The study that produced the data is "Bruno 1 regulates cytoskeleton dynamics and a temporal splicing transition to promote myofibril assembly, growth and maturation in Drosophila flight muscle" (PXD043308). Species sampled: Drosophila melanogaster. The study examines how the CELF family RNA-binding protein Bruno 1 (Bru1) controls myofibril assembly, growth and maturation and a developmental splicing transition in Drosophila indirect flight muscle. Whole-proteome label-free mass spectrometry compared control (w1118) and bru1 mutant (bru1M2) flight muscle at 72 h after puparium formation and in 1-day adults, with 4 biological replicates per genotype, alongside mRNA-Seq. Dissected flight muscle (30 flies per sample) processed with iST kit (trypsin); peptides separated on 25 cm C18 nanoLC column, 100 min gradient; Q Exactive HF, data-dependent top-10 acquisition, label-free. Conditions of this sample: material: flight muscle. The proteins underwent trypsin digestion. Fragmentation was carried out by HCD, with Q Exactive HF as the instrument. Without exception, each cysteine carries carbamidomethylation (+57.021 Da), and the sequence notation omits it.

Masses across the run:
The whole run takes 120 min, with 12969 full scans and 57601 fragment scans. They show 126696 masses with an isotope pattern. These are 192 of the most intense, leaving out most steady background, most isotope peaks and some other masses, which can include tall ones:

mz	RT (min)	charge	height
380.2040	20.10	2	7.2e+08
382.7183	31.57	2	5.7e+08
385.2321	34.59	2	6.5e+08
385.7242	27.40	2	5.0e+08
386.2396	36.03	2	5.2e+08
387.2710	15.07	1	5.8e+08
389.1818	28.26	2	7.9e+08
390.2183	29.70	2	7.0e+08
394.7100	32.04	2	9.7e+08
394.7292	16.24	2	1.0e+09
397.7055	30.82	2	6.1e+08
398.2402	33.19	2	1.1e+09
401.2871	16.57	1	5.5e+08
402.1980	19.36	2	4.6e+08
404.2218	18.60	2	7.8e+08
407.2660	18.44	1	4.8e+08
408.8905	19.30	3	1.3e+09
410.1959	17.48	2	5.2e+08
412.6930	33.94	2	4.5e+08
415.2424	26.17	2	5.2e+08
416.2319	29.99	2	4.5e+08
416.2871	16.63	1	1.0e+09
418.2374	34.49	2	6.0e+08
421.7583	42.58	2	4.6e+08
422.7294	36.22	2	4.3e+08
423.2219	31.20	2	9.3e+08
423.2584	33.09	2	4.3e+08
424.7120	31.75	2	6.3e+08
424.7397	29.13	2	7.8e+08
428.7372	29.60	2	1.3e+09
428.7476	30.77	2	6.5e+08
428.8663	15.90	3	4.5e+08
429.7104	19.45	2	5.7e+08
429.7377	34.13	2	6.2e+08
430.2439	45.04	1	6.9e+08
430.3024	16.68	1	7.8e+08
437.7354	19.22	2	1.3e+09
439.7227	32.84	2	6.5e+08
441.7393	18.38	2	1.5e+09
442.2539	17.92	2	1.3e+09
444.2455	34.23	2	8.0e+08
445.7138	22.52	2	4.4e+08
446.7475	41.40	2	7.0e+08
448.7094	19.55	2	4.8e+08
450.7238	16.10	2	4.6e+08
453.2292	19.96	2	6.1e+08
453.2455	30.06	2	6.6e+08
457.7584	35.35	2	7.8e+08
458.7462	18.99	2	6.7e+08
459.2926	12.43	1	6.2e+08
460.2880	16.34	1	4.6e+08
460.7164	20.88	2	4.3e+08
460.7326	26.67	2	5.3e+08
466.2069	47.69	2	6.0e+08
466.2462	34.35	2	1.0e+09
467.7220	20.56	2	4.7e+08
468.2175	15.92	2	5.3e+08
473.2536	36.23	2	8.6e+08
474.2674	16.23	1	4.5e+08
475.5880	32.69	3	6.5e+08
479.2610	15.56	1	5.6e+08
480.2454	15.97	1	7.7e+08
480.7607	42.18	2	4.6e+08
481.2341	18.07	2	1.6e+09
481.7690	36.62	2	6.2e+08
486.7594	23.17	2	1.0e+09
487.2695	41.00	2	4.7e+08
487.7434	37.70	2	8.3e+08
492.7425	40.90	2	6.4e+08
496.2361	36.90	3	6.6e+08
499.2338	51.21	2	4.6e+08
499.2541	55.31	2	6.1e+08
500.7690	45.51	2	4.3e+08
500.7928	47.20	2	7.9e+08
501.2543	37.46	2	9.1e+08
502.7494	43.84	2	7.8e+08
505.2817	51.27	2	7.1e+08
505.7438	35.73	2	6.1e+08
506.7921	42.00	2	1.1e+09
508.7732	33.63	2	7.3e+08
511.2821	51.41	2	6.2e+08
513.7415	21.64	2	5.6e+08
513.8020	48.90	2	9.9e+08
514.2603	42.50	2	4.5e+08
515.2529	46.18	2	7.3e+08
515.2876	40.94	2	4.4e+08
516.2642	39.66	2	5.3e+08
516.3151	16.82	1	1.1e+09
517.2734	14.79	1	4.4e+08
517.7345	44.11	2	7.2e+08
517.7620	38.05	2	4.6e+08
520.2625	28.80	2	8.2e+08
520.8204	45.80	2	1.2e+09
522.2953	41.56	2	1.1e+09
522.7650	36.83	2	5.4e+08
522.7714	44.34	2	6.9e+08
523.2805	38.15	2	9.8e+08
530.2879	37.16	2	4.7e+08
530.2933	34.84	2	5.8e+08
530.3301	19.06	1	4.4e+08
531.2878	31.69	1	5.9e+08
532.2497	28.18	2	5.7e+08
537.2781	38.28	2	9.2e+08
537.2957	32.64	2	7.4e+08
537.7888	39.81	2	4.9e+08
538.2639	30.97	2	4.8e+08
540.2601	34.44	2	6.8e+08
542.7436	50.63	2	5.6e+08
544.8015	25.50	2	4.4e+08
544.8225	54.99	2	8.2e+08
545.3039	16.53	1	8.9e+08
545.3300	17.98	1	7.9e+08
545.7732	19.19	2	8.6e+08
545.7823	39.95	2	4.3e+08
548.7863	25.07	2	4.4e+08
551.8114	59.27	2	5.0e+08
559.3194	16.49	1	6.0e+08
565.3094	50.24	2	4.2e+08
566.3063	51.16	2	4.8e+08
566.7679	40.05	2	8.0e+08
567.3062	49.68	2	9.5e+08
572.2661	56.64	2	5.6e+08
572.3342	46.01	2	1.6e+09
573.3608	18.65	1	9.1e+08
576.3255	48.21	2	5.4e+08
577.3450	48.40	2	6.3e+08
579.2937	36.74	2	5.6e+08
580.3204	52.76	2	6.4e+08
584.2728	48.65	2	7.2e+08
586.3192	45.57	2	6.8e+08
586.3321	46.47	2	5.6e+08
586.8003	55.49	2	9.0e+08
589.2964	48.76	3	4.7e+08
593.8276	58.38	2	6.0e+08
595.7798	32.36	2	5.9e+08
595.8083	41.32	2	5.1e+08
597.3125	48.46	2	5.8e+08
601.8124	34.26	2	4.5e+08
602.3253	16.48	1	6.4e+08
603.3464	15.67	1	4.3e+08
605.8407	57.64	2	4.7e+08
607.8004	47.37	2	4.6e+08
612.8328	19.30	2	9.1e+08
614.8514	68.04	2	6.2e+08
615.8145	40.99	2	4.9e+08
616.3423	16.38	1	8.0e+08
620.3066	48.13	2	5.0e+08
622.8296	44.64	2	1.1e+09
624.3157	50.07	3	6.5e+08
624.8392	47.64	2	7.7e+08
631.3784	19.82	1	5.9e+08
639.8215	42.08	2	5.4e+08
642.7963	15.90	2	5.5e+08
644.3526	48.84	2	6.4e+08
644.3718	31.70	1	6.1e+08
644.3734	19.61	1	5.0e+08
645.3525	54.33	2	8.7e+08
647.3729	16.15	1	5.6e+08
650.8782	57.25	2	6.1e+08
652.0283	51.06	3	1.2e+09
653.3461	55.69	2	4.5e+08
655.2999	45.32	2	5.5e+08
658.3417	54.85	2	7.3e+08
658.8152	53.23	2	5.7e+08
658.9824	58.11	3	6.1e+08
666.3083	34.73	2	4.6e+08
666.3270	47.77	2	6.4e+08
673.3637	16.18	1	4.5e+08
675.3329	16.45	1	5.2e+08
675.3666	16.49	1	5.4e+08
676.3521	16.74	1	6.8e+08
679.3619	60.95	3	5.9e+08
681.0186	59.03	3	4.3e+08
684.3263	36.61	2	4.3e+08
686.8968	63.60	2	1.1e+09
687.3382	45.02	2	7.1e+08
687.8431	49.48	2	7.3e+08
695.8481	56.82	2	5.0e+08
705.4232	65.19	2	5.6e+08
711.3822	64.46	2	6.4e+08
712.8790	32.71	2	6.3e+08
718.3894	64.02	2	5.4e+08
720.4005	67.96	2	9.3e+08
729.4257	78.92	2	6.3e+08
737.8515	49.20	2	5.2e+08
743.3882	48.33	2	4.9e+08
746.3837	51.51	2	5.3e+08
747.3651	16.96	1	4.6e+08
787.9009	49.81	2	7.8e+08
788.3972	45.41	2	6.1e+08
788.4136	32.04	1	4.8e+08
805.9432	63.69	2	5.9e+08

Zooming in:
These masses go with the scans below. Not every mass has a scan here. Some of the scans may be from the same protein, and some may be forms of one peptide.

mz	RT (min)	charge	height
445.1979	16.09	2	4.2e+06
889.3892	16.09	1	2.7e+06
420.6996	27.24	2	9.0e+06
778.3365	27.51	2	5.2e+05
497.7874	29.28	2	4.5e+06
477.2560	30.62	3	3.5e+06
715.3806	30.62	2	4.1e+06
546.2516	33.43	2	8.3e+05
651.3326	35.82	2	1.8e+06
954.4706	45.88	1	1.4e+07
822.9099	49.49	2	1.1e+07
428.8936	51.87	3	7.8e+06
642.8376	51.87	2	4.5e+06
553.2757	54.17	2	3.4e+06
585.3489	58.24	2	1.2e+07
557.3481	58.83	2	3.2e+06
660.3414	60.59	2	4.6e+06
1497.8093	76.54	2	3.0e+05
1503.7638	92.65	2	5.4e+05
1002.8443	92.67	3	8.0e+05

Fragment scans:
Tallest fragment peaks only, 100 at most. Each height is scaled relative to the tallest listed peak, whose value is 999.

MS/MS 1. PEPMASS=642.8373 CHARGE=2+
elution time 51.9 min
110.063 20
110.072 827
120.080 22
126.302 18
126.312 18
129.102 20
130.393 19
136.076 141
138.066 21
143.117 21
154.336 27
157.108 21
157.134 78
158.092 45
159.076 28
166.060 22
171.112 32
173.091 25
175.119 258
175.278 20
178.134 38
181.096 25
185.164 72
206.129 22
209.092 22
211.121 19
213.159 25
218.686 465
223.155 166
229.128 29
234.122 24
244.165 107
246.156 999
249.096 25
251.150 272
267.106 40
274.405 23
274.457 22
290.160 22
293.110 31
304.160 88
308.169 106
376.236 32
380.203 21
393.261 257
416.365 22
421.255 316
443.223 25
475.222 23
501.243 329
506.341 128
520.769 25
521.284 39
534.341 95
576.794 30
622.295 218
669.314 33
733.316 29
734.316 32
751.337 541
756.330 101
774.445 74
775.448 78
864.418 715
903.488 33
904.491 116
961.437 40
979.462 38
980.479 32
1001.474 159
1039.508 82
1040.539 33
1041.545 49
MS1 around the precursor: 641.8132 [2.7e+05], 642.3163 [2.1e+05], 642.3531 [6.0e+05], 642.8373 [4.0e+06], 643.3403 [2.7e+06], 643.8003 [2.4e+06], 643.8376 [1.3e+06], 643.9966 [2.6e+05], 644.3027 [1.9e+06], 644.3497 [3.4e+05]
Peak labels: y1 at 175.119; y2 at 246.156; y4 at 475.222; y5 at 622.295; y6 at 751.337; y7 at 864.418; y8 at 1001.474; y8^2 at 501.243; b2 at 171.112; b4 at 421.255; b5 at 534.341; b9 at 1039.508; y1-H2O at 157.108; y1-NH3 at 158.092; y2-NH3 at 229.128; y6-NH3 at 734.316; a2 at 143.117; a4 at 393.261; a5 at 506.341; internal-LH-CO at 223.155; internal-LH at 251.150; internal-GLH at 308.169; Imm-H at 110.072; Imm-F at 120.080
Possible sequences:
1) LGLHLEFNDAR: 99%
From: Tropomodulin, isoform N (tmod, A0A0B4K6N4)

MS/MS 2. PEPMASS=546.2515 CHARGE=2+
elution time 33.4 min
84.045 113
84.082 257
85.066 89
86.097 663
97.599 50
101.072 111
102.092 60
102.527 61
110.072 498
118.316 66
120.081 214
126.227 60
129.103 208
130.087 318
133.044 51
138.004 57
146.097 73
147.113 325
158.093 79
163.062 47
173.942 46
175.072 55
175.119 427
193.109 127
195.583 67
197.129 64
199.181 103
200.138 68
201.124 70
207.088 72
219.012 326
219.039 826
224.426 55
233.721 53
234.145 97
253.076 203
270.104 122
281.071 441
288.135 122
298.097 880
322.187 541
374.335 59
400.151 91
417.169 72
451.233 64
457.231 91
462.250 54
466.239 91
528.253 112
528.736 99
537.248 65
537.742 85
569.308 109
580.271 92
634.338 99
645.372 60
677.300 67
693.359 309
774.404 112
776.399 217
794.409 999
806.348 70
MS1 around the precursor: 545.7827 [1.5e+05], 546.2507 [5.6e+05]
Peak labels: y1 at 175.119; y2 at 322.187; y3 at 451.233; y4 at 580.271; y5 at 693.359; y6 at 794.409; y7^2 at 466.239; b2 at 298.097; y1-NH3 at 158.093; y6-H2O at 776.399; y7-H2O^2 at 457.231; a1 at 133.044; a2 at 270.104; precursor-H2O^2 at 537.248; precursor-NH3^2 at 537.742; Imm-E-H2O at 84.045; Imm-L/I at 86.097; Imm-H at 110.072; Imm-F at 120.081
Possible sequences:
1) CHTIEEFR: 99%
From: Tropomodulin, isoform N (tmod, A0A0B4K6N4)

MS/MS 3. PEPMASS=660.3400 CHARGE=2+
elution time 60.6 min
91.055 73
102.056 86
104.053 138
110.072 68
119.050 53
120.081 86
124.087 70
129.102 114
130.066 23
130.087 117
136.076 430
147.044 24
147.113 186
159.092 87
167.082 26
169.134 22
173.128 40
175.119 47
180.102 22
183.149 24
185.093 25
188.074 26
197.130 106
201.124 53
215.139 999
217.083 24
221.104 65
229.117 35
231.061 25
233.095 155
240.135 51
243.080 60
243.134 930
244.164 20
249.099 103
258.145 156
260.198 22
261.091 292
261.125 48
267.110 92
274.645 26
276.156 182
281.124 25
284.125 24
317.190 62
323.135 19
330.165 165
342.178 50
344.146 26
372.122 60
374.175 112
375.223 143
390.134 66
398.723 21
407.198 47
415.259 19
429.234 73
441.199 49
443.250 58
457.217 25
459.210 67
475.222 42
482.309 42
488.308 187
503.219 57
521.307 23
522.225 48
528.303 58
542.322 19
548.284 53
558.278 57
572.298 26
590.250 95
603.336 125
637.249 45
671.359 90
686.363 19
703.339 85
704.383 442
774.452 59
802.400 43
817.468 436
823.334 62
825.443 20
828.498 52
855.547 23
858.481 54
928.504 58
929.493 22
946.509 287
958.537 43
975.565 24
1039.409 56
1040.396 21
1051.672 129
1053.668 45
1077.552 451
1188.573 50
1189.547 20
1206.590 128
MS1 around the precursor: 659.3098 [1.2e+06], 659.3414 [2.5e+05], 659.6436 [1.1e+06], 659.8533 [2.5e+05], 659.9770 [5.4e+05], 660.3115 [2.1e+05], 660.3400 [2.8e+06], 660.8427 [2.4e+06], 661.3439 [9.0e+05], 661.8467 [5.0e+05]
Peak labels: y1 at 147.113; y2 at 276.156; y3 at 375.223; y4 at 488.308; y5 at 603.336; y6 at 704.383; y7 at 817.468; y8 at 946.509; y9 at 1077.552; y10 at 1206.590; b2 at 243.134; b3 at 374.175; b4 at 503.219; y1-H2O at 129.102; y1-NH3 at 130.087; y2-H2O at 258.145; y8-H2O at 928.504; y10-H2O at 1188.573; a2 at 215.139; a4 at 475.222; internal-DL-CO at 201.124; internal-TD at 217.083; internal-DL at 229.117; internal-EM-CO at 233.095; internal-EM-H2O at 243.080; internal-EM at 261.091; internal-ITD at 330.165; internal-EME-H2O at 372.122; internal-EME at 390.134; internal-TDLV at 429.234; internal-ITDL at 443.250; internal-EITD at 459.210; Imm-E at 102.056; Imm-M at 104.053
Possible sequences:
1) IEMEITDLVEK: 99%
From: Tropomodulin, isoform N (tmod, A0A0B4K6N4)

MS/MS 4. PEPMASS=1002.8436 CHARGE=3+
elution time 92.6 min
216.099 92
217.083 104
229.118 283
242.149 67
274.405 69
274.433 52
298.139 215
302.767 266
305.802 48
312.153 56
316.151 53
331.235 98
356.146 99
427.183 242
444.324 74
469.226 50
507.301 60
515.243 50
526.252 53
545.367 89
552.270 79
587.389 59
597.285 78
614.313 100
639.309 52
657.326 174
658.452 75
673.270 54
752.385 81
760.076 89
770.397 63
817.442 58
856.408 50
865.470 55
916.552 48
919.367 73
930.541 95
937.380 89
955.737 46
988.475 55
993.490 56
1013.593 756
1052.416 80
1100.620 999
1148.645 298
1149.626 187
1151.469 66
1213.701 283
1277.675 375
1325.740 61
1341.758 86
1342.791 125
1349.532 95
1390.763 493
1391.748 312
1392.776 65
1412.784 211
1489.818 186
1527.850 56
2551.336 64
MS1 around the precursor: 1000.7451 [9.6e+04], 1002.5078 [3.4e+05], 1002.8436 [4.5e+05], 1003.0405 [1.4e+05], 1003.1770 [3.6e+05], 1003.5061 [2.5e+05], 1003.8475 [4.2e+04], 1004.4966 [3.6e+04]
Peak labels: y3 at 331.235; y4 at 444.324; y5 at 545.367; y6 at 658.452; y8 at 916.552; y9 at 1013.593; y9^2 at 507.301; y10 at 1100.620; y11 at 1213.701; y12 at 1341.758; y13 at 1412.784; b2 at 229.118; b3 at 316.151; b8 at 937.380; b9 at 1052.416; b10 at 1151.469; b3-H2O at 298.139; b4-H2O at 427.183; b8-H2O at 919.367; b12-H2O at 1349.532; internal-SE at 217.083; internal-QL at 242.149; internal-PEE at 356.146
Possible sequences:
1) DLSEYDDVDVESLLAQLSPEEITILAK at M+1: 99%
From: Tropomodulin, isoform N (tmod, A0A0B4K6N4)

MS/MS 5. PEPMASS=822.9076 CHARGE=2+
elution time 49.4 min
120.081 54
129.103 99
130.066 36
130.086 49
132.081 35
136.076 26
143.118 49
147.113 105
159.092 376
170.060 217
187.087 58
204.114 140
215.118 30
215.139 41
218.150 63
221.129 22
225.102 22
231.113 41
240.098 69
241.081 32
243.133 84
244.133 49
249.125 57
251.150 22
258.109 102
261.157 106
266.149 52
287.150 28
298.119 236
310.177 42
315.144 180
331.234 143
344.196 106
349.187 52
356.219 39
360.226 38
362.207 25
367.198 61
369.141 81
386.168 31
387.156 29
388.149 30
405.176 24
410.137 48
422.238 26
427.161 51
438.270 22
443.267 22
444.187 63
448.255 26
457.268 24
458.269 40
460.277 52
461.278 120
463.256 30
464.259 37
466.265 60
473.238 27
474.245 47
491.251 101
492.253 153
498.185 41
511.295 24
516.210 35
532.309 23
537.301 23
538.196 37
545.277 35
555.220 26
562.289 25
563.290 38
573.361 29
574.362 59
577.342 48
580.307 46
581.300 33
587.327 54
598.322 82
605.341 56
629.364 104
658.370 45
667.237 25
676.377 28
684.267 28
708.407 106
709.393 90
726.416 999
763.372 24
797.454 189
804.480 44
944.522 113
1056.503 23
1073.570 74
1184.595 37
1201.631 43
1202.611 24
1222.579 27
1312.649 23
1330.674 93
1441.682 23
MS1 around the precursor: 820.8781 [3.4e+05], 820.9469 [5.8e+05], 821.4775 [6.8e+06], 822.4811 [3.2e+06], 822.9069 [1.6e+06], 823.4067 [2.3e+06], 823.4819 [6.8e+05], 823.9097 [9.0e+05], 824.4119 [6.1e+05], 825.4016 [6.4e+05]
Peak labels: y1 at 147.113; y2 at 261.157; y3 at 360.226; y4 at 461.278; y5 at 532.309; y6 at 629.364; y7 at 726.416; y8 at 797.454; y9 at 944.522; y10 at 1073.570; y11 at 1201.631; y12 at 1330.674; b2 at 315.144; b3 at 444.187; y1-H2O at 129.103; y1-NH3 at 130.086; y2-NH3 at 244.133; y4-H2O at 443.267; y7-H2O at 708.407; y7-NH3 at 709.393; y9-NH3^2 at 464.259; y11-NH3 at 1184.595; y12-H2O at 1312.649; y13-NH3 at 1441.682; b2-NH3 at 298.119; b3-NH3 at 427.161; b4-NH3 at 555.220; b5-NH3 at 684.267; a2 at 287.150; internal-QE-H2O at 240.098; internal-QE at 258.109; internal-APP at 266.149; internal-PPAT at 367.198; internal-QEQ at 386.168; internal-QEF at 405.176; internal-PPATV at 466.265; internal-PPATVN at 580.307; Imm-F at 120.081; Imm-W at 159.092
Possible sequences:
1) WQEQEFAPPATVNK: 99%
From: Heat shock protein 22 (Hsp22, P02515)

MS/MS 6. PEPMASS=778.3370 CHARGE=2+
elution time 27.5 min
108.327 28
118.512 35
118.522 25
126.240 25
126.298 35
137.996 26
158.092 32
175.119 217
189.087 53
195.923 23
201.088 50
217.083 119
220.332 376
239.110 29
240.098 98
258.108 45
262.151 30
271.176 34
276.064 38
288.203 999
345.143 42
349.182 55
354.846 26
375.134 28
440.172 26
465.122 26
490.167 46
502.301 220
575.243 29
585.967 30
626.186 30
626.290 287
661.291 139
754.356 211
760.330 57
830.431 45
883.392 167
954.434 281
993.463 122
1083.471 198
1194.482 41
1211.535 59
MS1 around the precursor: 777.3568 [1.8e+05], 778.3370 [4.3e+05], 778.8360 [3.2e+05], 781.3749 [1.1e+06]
Peak labels: y1 at 175.119; y2 at 262.151; y3 at 349.182; y6 at 626.290; y7 at 754.356; y8 at 883.392; y9 at 954.434; y10 at 1083.471; y11 at 1211.535; b2 at 217.083; b3 at 345.143; y1-NH3 at 158.092; y12-H2O^2 at 661.291; a2 at 189.087; internal-EA at 201.088; internal-EQ-H2O at 240.098; internal-EQ at 258.108
Possible sequences:
1) SEQQEAEQGGYSSR: 99%
From: Heat shock protein 22 (Hsp22, P02515)

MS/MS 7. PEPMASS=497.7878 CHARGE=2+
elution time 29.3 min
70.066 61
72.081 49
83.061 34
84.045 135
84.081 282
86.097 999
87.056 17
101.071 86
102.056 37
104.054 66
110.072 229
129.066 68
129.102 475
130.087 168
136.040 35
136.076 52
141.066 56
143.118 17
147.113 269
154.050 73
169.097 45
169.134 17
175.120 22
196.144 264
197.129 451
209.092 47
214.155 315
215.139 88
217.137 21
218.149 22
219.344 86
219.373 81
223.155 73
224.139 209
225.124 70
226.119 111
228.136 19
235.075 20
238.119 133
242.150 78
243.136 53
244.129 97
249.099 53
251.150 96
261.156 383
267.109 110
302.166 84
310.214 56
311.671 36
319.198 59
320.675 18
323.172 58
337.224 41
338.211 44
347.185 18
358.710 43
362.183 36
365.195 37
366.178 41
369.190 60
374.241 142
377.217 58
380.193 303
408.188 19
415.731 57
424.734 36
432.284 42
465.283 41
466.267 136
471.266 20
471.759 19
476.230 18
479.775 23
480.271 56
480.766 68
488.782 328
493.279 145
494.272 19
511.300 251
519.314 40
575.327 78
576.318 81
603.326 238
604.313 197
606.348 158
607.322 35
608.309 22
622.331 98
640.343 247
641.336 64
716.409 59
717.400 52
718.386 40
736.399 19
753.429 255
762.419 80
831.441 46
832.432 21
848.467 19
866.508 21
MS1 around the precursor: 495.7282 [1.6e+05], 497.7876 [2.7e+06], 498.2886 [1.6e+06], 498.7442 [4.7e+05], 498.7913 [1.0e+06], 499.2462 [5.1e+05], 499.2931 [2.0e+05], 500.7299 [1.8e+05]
Peak labels: y1 at 147.113; y2 at 261.156; y3 at 374.241; y4 at 511.300; y5 at 640.343; y5^2 at 320.675; y6 at 753.429; y6^2 at 377.217; y7 at 866.508; b2 at 242.150; b7 at 848.467; b7^2 at 424.734; y1-H2O at 129.102; y1-NH3 at 130.087; y2-NH3 at 244.129; y4-NH3 at 494.272; y5-H2O at 622.331; y5-H2O^2 at 311.671; y6-NH3 at 736.399; b2-H2O at 224.139; b2-NH3 at 225.124; b3-H2O at 337.224; b3-NH3 at 338.211; b4-H2O at 466.267; b5-H2O at 603.326; b5-NH3 at 604.313; b5-H2O^2 at 302.166; b6-H2O at 716.409; b6-NH3 at 717.400; b6-H2O^2 at 358.710; b7-NH3 at 831.441; b7-H2O^2 at 415.731; a1 at 101.071; a2 at 214.155; precursor-H2O^2 at 488.782; internal-IE-CO at 215.139; internal-HI-CO at 223.155; internal-IN at 228.136; internal-IE at 243.136; internal-EH-H2O at 249.099; internal-HI at 251.150; internal-EH at 267.109; internal-IEH-H2O at 362.183; internal-HIN at 365.195; internal-IEH at 380.193; internal-LIEH at 493.279; Imm-E-H2O at 84.045; Imm-K-NH3 at 84.081; Imm-L/I at 86.097; Imm-N at 87.056; Imm-E at 102.056; Imm-H at 110.072
Possible sequences:
1) QLIEHINK: 99%
From: Tropomodulin, isoform N (tmod, A0A0B4K6N4)

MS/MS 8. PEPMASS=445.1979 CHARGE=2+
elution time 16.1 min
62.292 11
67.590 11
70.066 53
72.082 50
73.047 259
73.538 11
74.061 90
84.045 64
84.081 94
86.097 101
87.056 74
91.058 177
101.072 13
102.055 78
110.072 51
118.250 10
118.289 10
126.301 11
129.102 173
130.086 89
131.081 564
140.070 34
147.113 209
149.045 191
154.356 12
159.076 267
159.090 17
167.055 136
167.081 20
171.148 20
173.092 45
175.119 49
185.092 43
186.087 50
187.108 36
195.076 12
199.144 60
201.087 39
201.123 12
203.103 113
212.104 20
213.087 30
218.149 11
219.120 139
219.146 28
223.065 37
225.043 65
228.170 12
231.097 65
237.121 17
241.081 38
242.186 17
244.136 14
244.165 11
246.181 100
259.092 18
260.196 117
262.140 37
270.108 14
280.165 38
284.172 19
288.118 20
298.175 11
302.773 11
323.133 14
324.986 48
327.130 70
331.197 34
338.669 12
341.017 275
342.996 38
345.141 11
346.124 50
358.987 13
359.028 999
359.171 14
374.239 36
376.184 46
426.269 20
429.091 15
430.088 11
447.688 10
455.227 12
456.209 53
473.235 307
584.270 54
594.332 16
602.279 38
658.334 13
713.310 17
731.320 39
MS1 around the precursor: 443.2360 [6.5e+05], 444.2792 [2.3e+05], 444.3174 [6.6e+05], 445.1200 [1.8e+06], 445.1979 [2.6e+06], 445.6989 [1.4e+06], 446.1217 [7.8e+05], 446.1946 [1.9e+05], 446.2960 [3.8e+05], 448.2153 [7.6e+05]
Peak labels: y1 at 147.113; y2 at 262.140; y3 at 376.184; y4 at 473.235; y4^2 at 237.121; y5 at 602.279; y6 at 731.320; b2 at 159.076; b3 at 288.118; y1-H2O at 129.102; y1-NH3 at 130.086; y4-H2O at 455.227; y4-NH3 at 456.209; y5-H2O at 584.270; y6-H2O at 713.310; b3-H2O at 270.108; a2 at 131.081; internal-PND at 327.130; Imm-P at 70.066; Imm-E-H2O at 84.045; Imm-K-NH3 at 84.081; Imm-N at 87.056; Imm-E at 102.055
Possible sequences:
1) SAEEPNDK: 99%
From: Heat shock protein 22 (Hsp22, P02515)

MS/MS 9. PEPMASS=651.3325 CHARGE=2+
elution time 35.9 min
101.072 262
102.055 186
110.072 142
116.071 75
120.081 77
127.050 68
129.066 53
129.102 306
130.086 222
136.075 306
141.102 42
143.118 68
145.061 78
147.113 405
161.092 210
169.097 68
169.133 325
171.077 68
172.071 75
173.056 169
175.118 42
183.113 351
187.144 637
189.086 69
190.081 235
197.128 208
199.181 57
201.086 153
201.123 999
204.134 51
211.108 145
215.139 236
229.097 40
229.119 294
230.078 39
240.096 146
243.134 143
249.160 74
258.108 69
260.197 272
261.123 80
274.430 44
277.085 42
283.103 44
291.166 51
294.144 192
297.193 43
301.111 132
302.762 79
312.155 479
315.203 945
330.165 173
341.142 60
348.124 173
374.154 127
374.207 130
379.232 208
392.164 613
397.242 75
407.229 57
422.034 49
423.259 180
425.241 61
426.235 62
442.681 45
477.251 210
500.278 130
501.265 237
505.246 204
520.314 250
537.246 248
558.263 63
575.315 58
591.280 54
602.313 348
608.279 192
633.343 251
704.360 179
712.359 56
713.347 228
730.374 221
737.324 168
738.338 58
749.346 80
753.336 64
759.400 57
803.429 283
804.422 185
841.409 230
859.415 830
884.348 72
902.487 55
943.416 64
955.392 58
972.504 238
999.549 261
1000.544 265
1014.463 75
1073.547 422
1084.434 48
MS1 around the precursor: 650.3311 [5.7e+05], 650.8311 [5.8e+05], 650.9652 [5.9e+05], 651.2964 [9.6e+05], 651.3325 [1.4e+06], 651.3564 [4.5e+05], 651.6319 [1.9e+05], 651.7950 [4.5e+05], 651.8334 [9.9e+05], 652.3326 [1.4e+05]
Peak labels: y1 at 147.113; y3 at 315.203; y5 at 501.265; y6 at 602.313; y7 at 730.374; y8 at 859.415; y9 at 972.504; y10 at 1073.547; b2 at 229.119; b3 at 330.165; y1-H2O at 129.102; y1-NH3 at 130.086; y3-H2O at 297.193; y4-H2O at 426.235; y7-H2O at 712.359; y7-NH3 at 713.347; b2-H2O at 211.108; b3-H2O at 312.155; b4-H2O at 425.241; a1 at 102.055; a2 at 201.123; Imm-Q at 101.072
Possible sequences:
1) EVTIEQTGEPAK: 99%
From: Heat shock protein 22 (Hsp22, P02515)

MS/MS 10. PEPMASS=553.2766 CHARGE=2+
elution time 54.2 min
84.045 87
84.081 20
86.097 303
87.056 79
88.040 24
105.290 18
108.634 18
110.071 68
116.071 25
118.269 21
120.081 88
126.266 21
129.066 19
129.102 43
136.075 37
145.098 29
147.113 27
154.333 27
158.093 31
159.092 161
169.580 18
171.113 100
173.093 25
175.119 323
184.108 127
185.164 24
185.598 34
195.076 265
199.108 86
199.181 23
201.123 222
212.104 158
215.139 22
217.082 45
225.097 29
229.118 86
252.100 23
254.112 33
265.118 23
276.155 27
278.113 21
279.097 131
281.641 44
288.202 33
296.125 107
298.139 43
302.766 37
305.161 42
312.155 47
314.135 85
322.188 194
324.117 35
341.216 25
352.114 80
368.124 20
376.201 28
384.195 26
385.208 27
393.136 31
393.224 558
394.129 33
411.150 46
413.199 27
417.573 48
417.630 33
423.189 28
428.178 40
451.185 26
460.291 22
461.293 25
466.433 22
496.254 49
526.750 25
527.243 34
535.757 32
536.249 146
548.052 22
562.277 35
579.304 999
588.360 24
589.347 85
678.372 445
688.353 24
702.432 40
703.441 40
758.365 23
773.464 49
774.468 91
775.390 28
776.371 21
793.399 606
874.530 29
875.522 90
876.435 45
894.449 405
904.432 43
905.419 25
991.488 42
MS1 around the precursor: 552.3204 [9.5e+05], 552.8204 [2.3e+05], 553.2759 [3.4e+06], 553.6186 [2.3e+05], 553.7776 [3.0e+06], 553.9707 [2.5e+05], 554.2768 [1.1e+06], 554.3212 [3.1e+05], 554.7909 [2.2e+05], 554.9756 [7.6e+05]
Peak labels: y1 at 175.119; y2 at 322.188; y3 at 393.224; y4 at 579.304; y5 at 678.372; y6 at 793.399; y7 at 894.449; y8^2 at 496.254; b2 at 212.104; b4 at 428.178; b5 at 527.243; y1-NH3 at 158.093; y2-NH3 at 305.161; y3-NH3 at 376.201; y4-NH3 at 562.277; y4-NH3^2 at 281.641; y6-H2O at 775.390; y6-NH3 at 776.371; y7-H2O at 876.435; b2-NH3 at 195.076; b3-NH3 at 296.125; b4-NH3 at 411.150; a1 at 87.056; a2 at 184.108; internal-PT-CO at 171.113; internal-PT at 199.108; internal-TD at 217.082; internal-PTD at 314.135; Imm-D at 88.040; Imm-F at 120.081; Imm-W at 159.092
Possible sequences:
1) NPTDVWAFR: 99%
From: GEO07291p1 (Obp99c, Q9VAI9)

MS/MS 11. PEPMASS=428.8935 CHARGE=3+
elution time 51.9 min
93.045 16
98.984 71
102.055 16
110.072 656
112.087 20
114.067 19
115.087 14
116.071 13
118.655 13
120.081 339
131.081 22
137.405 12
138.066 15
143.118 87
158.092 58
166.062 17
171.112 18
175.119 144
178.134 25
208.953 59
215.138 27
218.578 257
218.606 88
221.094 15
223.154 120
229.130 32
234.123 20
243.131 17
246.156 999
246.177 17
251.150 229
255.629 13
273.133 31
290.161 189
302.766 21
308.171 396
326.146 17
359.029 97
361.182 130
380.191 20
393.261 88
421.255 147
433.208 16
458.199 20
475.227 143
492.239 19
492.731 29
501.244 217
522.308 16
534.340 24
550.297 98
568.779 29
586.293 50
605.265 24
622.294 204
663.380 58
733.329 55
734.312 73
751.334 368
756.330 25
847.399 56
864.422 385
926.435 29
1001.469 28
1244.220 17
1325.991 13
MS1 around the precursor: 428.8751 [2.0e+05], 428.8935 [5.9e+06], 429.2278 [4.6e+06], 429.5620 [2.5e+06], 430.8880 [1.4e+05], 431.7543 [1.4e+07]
Same neutral mass as scan 1, at another charge and at about the same time. The peaks in common include that scan's y1, y2, y4, y5, y6, y7, y8 and y8^2.
Peak labels: y1 at 175.119; y2 at 246.156; y3 at 361.182; y4 at 475.227; y5 at 622.294; y6 at 751.334; y7 at 864.422; y8 at 1001.469; y8^2 at 501.244; y10^2 at 586.293; b2 at 171.112; b4 at 421.255; b5 at 534.340; b6 at 663.380; y1-NH3 at 158.092; y2-NH3 at 229.130; y4-NH3 at 458.199; y5-NH3 at 605.265; y6-H2O at 733.329; y6-NH3 at 734.312; y7-NH3 at 847.399; y8-H2O^2 at 492.239; y8-NH3^2 at 492.731; a2 at 143.118; a4 at 393.261; internal-LE-CO at 215.138; internal-LH-CO at 223.154; internal-LE at 243.131; internal-LH at 251.150; internal-GLH at 308.171; internal-HLE at 380.191; Imm-E at 102.055; Imm-H at 110.072; Imm-R-NH3 at 112.087; Imm-F at 120.081
Possible sequences:
1) LGLHLEFNDAR: 99%
From: Tropomodulin, isoform N (tmod, A0A0B4K6N4)

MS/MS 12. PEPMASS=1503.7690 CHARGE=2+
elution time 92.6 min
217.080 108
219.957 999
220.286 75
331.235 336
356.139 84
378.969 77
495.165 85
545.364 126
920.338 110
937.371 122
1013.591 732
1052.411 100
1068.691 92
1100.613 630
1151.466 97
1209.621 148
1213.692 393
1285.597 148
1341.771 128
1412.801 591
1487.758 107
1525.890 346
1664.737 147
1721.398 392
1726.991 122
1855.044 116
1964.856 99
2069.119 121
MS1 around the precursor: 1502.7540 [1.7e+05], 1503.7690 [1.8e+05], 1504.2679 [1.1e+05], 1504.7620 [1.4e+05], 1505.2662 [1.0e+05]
Peak labels: y3 at 331.235; y5 at 545.364; y9 at 1013.591; y10 at 1100.613; y11 at 1213.692; y12 at 1341.771; y13 at 1412.801; y14 at 1525.890; y17 at 1855.044; y19 at 2069.119; b8 at 937.371; b9 at 1052.411; b10 at 1151.466; b15 at 1664.737; internal-SE at 217.080
Possible sequences:
1) DLSEYDDVDVESLLAQLSPEEITILAK at M+1: 90%
From: Tropomodulin, isoform N (tmod, A0A0B4K6N4)

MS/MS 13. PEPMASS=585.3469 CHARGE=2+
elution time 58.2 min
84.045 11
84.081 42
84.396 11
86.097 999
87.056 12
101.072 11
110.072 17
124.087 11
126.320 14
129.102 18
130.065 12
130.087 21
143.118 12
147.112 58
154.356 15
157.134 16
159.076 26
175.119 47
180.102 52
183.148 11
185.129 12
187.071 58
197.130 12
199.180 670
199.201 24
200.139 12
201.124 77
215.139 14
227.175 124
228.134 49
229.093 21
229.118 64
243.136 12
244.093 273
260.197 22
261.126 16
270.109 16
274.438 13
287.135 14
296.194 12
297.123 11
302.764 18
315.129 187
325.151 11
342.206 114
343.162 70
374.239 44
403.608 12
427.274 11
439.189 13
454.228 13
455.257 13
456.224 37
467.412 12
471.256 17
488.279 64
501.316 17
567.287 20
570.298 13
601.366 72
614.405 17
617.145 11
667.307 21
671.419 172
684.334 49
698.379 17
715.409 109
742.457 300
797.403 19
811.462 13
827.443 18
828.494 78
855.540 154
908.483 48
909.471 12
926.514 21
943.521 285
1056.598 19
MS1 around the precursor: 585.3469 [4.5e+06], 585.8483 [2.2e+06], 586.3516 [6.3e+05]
Peak labels: y1 at 147.112; y2 at 260.197; y3 at 374.239; y4 at 488.279; y5 at 601.366; y6 at 715.409; y7 at 828.494; y8 at 943.521; y9 at 1056.598; b2 at 227.175; y1-H2O at 129.102; y1-NH3 at 130.087; y4-NH3 at 471.256; y6-NH3 at 698.379; y7-NH3 at 811.462; a2 at 199.180; internal-LN-CO at 200.139; internal-ID-CO at 201.124; internal-LN at 228.134; internal-NN at 229.093; internal-ID at 229.118; internal-DLN at 343.162; internal-LNLN at 455.257; Imm-K-NH3 at 84.081; Imm-L/I at 86.097; Imm-N at 87.056
Possible sequences:
1) LIDLNLNNIK: 99%
From: Tropomodulin, isoform N (tmod, A0A0B4K6N4)

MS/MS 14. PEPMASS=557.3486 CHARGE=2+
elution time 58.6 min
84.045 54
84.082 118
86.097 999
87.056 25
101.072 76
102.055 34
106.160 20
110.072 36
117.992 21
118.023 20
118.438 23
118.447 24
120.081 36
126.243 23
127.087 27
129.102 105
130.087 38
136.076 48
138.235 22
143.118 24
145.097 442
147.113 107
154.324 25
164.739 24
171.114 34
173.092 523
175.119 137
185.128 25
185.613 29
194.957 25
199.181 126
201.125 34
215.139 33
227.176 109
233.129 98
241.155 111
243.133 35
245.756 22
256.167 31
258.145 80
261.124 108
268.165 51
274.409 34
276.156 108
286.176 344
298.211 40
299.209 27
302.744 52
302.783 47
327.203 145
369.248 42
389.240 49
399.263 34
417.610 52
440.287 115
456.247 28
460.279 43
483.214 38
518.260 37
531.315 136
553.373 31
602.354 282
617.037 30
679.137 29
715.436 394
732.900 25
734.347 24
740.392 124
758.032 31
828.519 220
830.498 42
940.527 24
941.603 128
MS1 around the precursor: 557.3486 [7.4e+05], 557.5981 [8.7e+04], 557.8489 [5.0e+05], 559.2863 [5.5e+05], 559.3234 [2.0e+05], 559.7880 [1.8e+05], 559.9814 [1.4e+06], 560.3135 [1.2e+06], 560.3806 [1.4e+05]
Peak labels: y1 at 147.113; y2 at 276.156; y3 at 389.240; y4 at 460.279; y5 at 531.315; y6 at 602.354; y7 at 715.436; y8 at 828.519; y9 at 941.603; b2 at 173.092; b3 at 286.176; b4 at 399.263; y1-H2O at 129.102; y1-NH3 at 130.087; y2-H2O at 258.145; b3-H2O at 268.165; a2 at 145.097; internal-AL at 185.128; internal-LL-CO at 199.181; internal-IE-CO at 215.139; internal-LL at 227.176; internal-IE at 243.133; internal-LAA at 256.167; internal-ALL at 298.211; internal-LAAA at 327.203; internal-LLAA at 369.248; Imm-E-H2O at 84.045; Imm-K-NH3 at 84.082; Imm-L/I at 86.097; Imm-E at 102.055
Possible sequences:
1) TALLLAAAIEK: 99%
From: Tropomodulin, isoform N (tmod, A0A0B4K6N4)

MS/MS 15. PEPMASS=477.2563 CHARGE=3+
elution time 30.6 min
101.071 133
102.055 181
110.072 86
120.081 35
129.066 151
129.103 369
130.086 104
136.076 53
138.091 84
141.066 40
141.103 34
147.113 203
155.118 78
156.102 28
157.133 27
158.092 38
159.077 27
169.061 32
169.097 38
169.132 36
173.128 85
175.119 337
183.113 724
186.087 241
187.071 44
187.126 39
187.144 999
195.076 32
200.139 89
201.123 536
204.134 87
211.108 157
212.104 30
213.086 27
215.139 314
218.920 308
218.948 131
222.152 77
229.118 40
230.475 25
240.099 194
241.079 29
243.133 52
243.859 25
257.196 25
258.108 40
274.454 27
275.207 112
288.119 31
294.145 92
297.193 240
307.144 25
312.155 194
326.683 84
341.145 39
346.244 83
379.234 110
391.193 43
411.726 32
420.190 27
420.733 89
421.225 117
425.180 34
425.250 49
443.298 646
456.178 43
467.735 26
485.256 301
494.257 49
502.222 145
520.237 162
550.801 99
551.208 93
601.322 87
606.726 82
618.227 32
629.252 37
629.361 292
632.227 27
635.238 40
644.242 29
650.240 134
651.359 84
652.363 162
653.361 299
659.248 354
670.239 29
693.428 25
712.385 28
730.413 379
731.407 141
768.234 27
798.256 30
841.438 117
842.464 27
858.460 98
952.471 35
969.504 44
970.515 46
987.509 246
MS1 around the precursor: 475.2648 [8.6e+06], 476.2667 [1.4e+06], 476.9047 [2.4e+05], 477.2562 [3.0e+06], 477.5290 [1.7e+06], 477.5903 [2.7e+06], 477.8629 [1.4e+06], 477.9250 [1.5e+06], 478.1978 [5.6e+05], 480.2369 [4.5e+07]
Relative to scan 9, the neutral mass is about 128.10 Da heavier. Shared peaks include scan 9's b2 and y1. Moved by the same mass: scan 9's y3 to 443.298 (y4 here), y5 to 629.361 (y6 here), y6 to 730.413 (y7 here), y7 to 858.460 (y8 here), y8 to 987.509 (y9 here).
Peak labels: y1 at 147.113; y2 at 275.207; y3 at 346.244; y4 at 443.298; y4^2 at 222.152; y6 at 629.361; y7 at 730.413; y8 at 858.460; y9 at 987.509; y9^2 at 494.257; y10^2 at 550.801; y11^2 at 601.322; b2 at 229.118; y1-H2O at 129.103; y1-NH3 at 130.086; y2-H2O at 257.196; y8-NH3 at 841.438; y8-H2O^2 at 420.733; y8-NH3^2 at 421.225; y9-H2O at 969.504; y9-H2O^2 at 485.256; b2-H2O at 211.108; b3-H2O at 312.155; a1 at 102.055; a2 at 201.123; internal-TGE at 288.119; internal-PAK at 297.193; Imm-Q at 101.071; y9-H2O M+1 at 970.515
Possible sequences:
1) EVTIEQTGEPAKK: 99%
From: Heat shock protein 22 (Hsp22, P02515)

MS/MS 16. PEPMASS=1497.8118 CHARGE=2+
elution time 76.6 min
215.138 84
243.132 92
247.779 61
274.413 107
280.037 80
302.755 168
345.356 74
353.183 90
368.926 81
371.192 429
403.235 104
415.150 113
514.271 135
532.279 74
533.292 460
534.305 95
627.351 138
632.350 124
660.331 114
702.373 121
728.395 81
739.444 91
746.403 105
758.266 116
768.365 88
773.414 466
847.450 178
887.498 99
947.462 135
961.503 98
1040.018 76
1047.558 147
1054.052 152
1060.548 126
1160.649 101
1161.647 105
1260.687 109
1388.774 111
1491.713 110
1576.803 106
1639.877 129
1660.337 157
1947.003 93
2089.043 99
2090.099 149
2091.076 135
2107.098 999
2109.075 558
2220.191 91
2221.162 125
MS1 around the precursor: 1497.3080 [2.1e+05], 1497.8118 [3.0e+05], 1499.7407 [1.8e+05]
Peak labels: y5 at 533.292; y6 at 632.350; y7 at 746.403; y8 at 847.450; y10 at 1047.558; y11 at 1160.649; y13 at 1388.774; y19 at 2107.098; y19^2 at 1054.052; y20 at 2220.191; b2 at 243.132; b3 at 371.192; b6 at 702.373; b7 at 773.414; y7-H2O at 728.395; y19-NH3 at 2090.099; b3-H2O at 353.183; a2 at 215.138; internal-LFAA at 403.235; y11 M+1 at 1161.647
Possible sequences:
1) LEQLFAALPQNEHLEVLSLTNVGLTDK at M+2: 90%
From: Tropomodulin, isoform N (tmod, A0A0B4K6N4)

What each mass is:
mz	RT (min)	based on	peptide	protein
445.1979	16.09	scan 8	SAEEPNDK	Hsp22
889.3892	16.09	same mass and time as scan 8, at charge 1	SAEEPNDK	Hsp22
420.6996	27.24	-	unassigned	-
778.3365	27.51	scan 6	SEQQEAEQGGYSSR	Hsp22
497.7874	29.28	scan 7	QLIEHINK	tmod
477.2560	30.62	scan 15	EVTIEQTGEPAKK	Hsp22
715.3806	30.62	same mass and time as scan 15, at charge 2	EVTIEQTGEPAKK	Hsp22
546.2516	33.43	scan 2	CHTIEEFR	tmod
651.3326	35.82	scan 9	EVTIEQTGEPAK	Hsp22
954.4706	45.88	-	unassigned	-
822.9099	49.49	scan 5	WQEQEFAPPATVNK	Hsp22
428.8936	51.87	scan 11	LGLHLEFNDAR	tmod
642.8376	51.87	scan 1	LGLHLEFNDAR	tmod
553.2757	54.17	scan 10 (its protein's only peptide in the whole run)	NPTDVWAFR	Obp99c (rests on one peptide)
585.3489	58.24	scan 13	LIDLNLNNIK	tmod
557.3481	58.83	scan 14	TALLLAAAIEK	tmod
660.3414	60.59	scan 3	IEMEITDLVEK	tmod
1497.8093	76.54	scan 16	LEQLFAALPQNEHLEVLSLTNVGLTDK at M+2	tmod
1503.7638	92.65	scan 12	DLSEYDDVDVESLLAQLSPEEITILAK at M+1	tmod
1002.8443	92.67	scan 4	DLSEYDDVDVESLLAQLSPEEITILAK at M+1	tmod

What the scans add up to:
- Scans 1, 2, 3, 4, 7, 11, 12, 13, 14 and 16: 8 peptides of Tropomodulin, isoform N (tmod, A0A0B4K6N4). These scans cover residues 94-120, 151-158, 287-296, 303-340, 369-376, 389-399 and 406-416 of its 567 residues.
- Scans 5, 6, 8, 9 and 15: 5 peptides of Heat shock protein 22 (Hsp22, P02515). These scans cover residues 48-61, 92-105 and 150-170 of its 174 residues.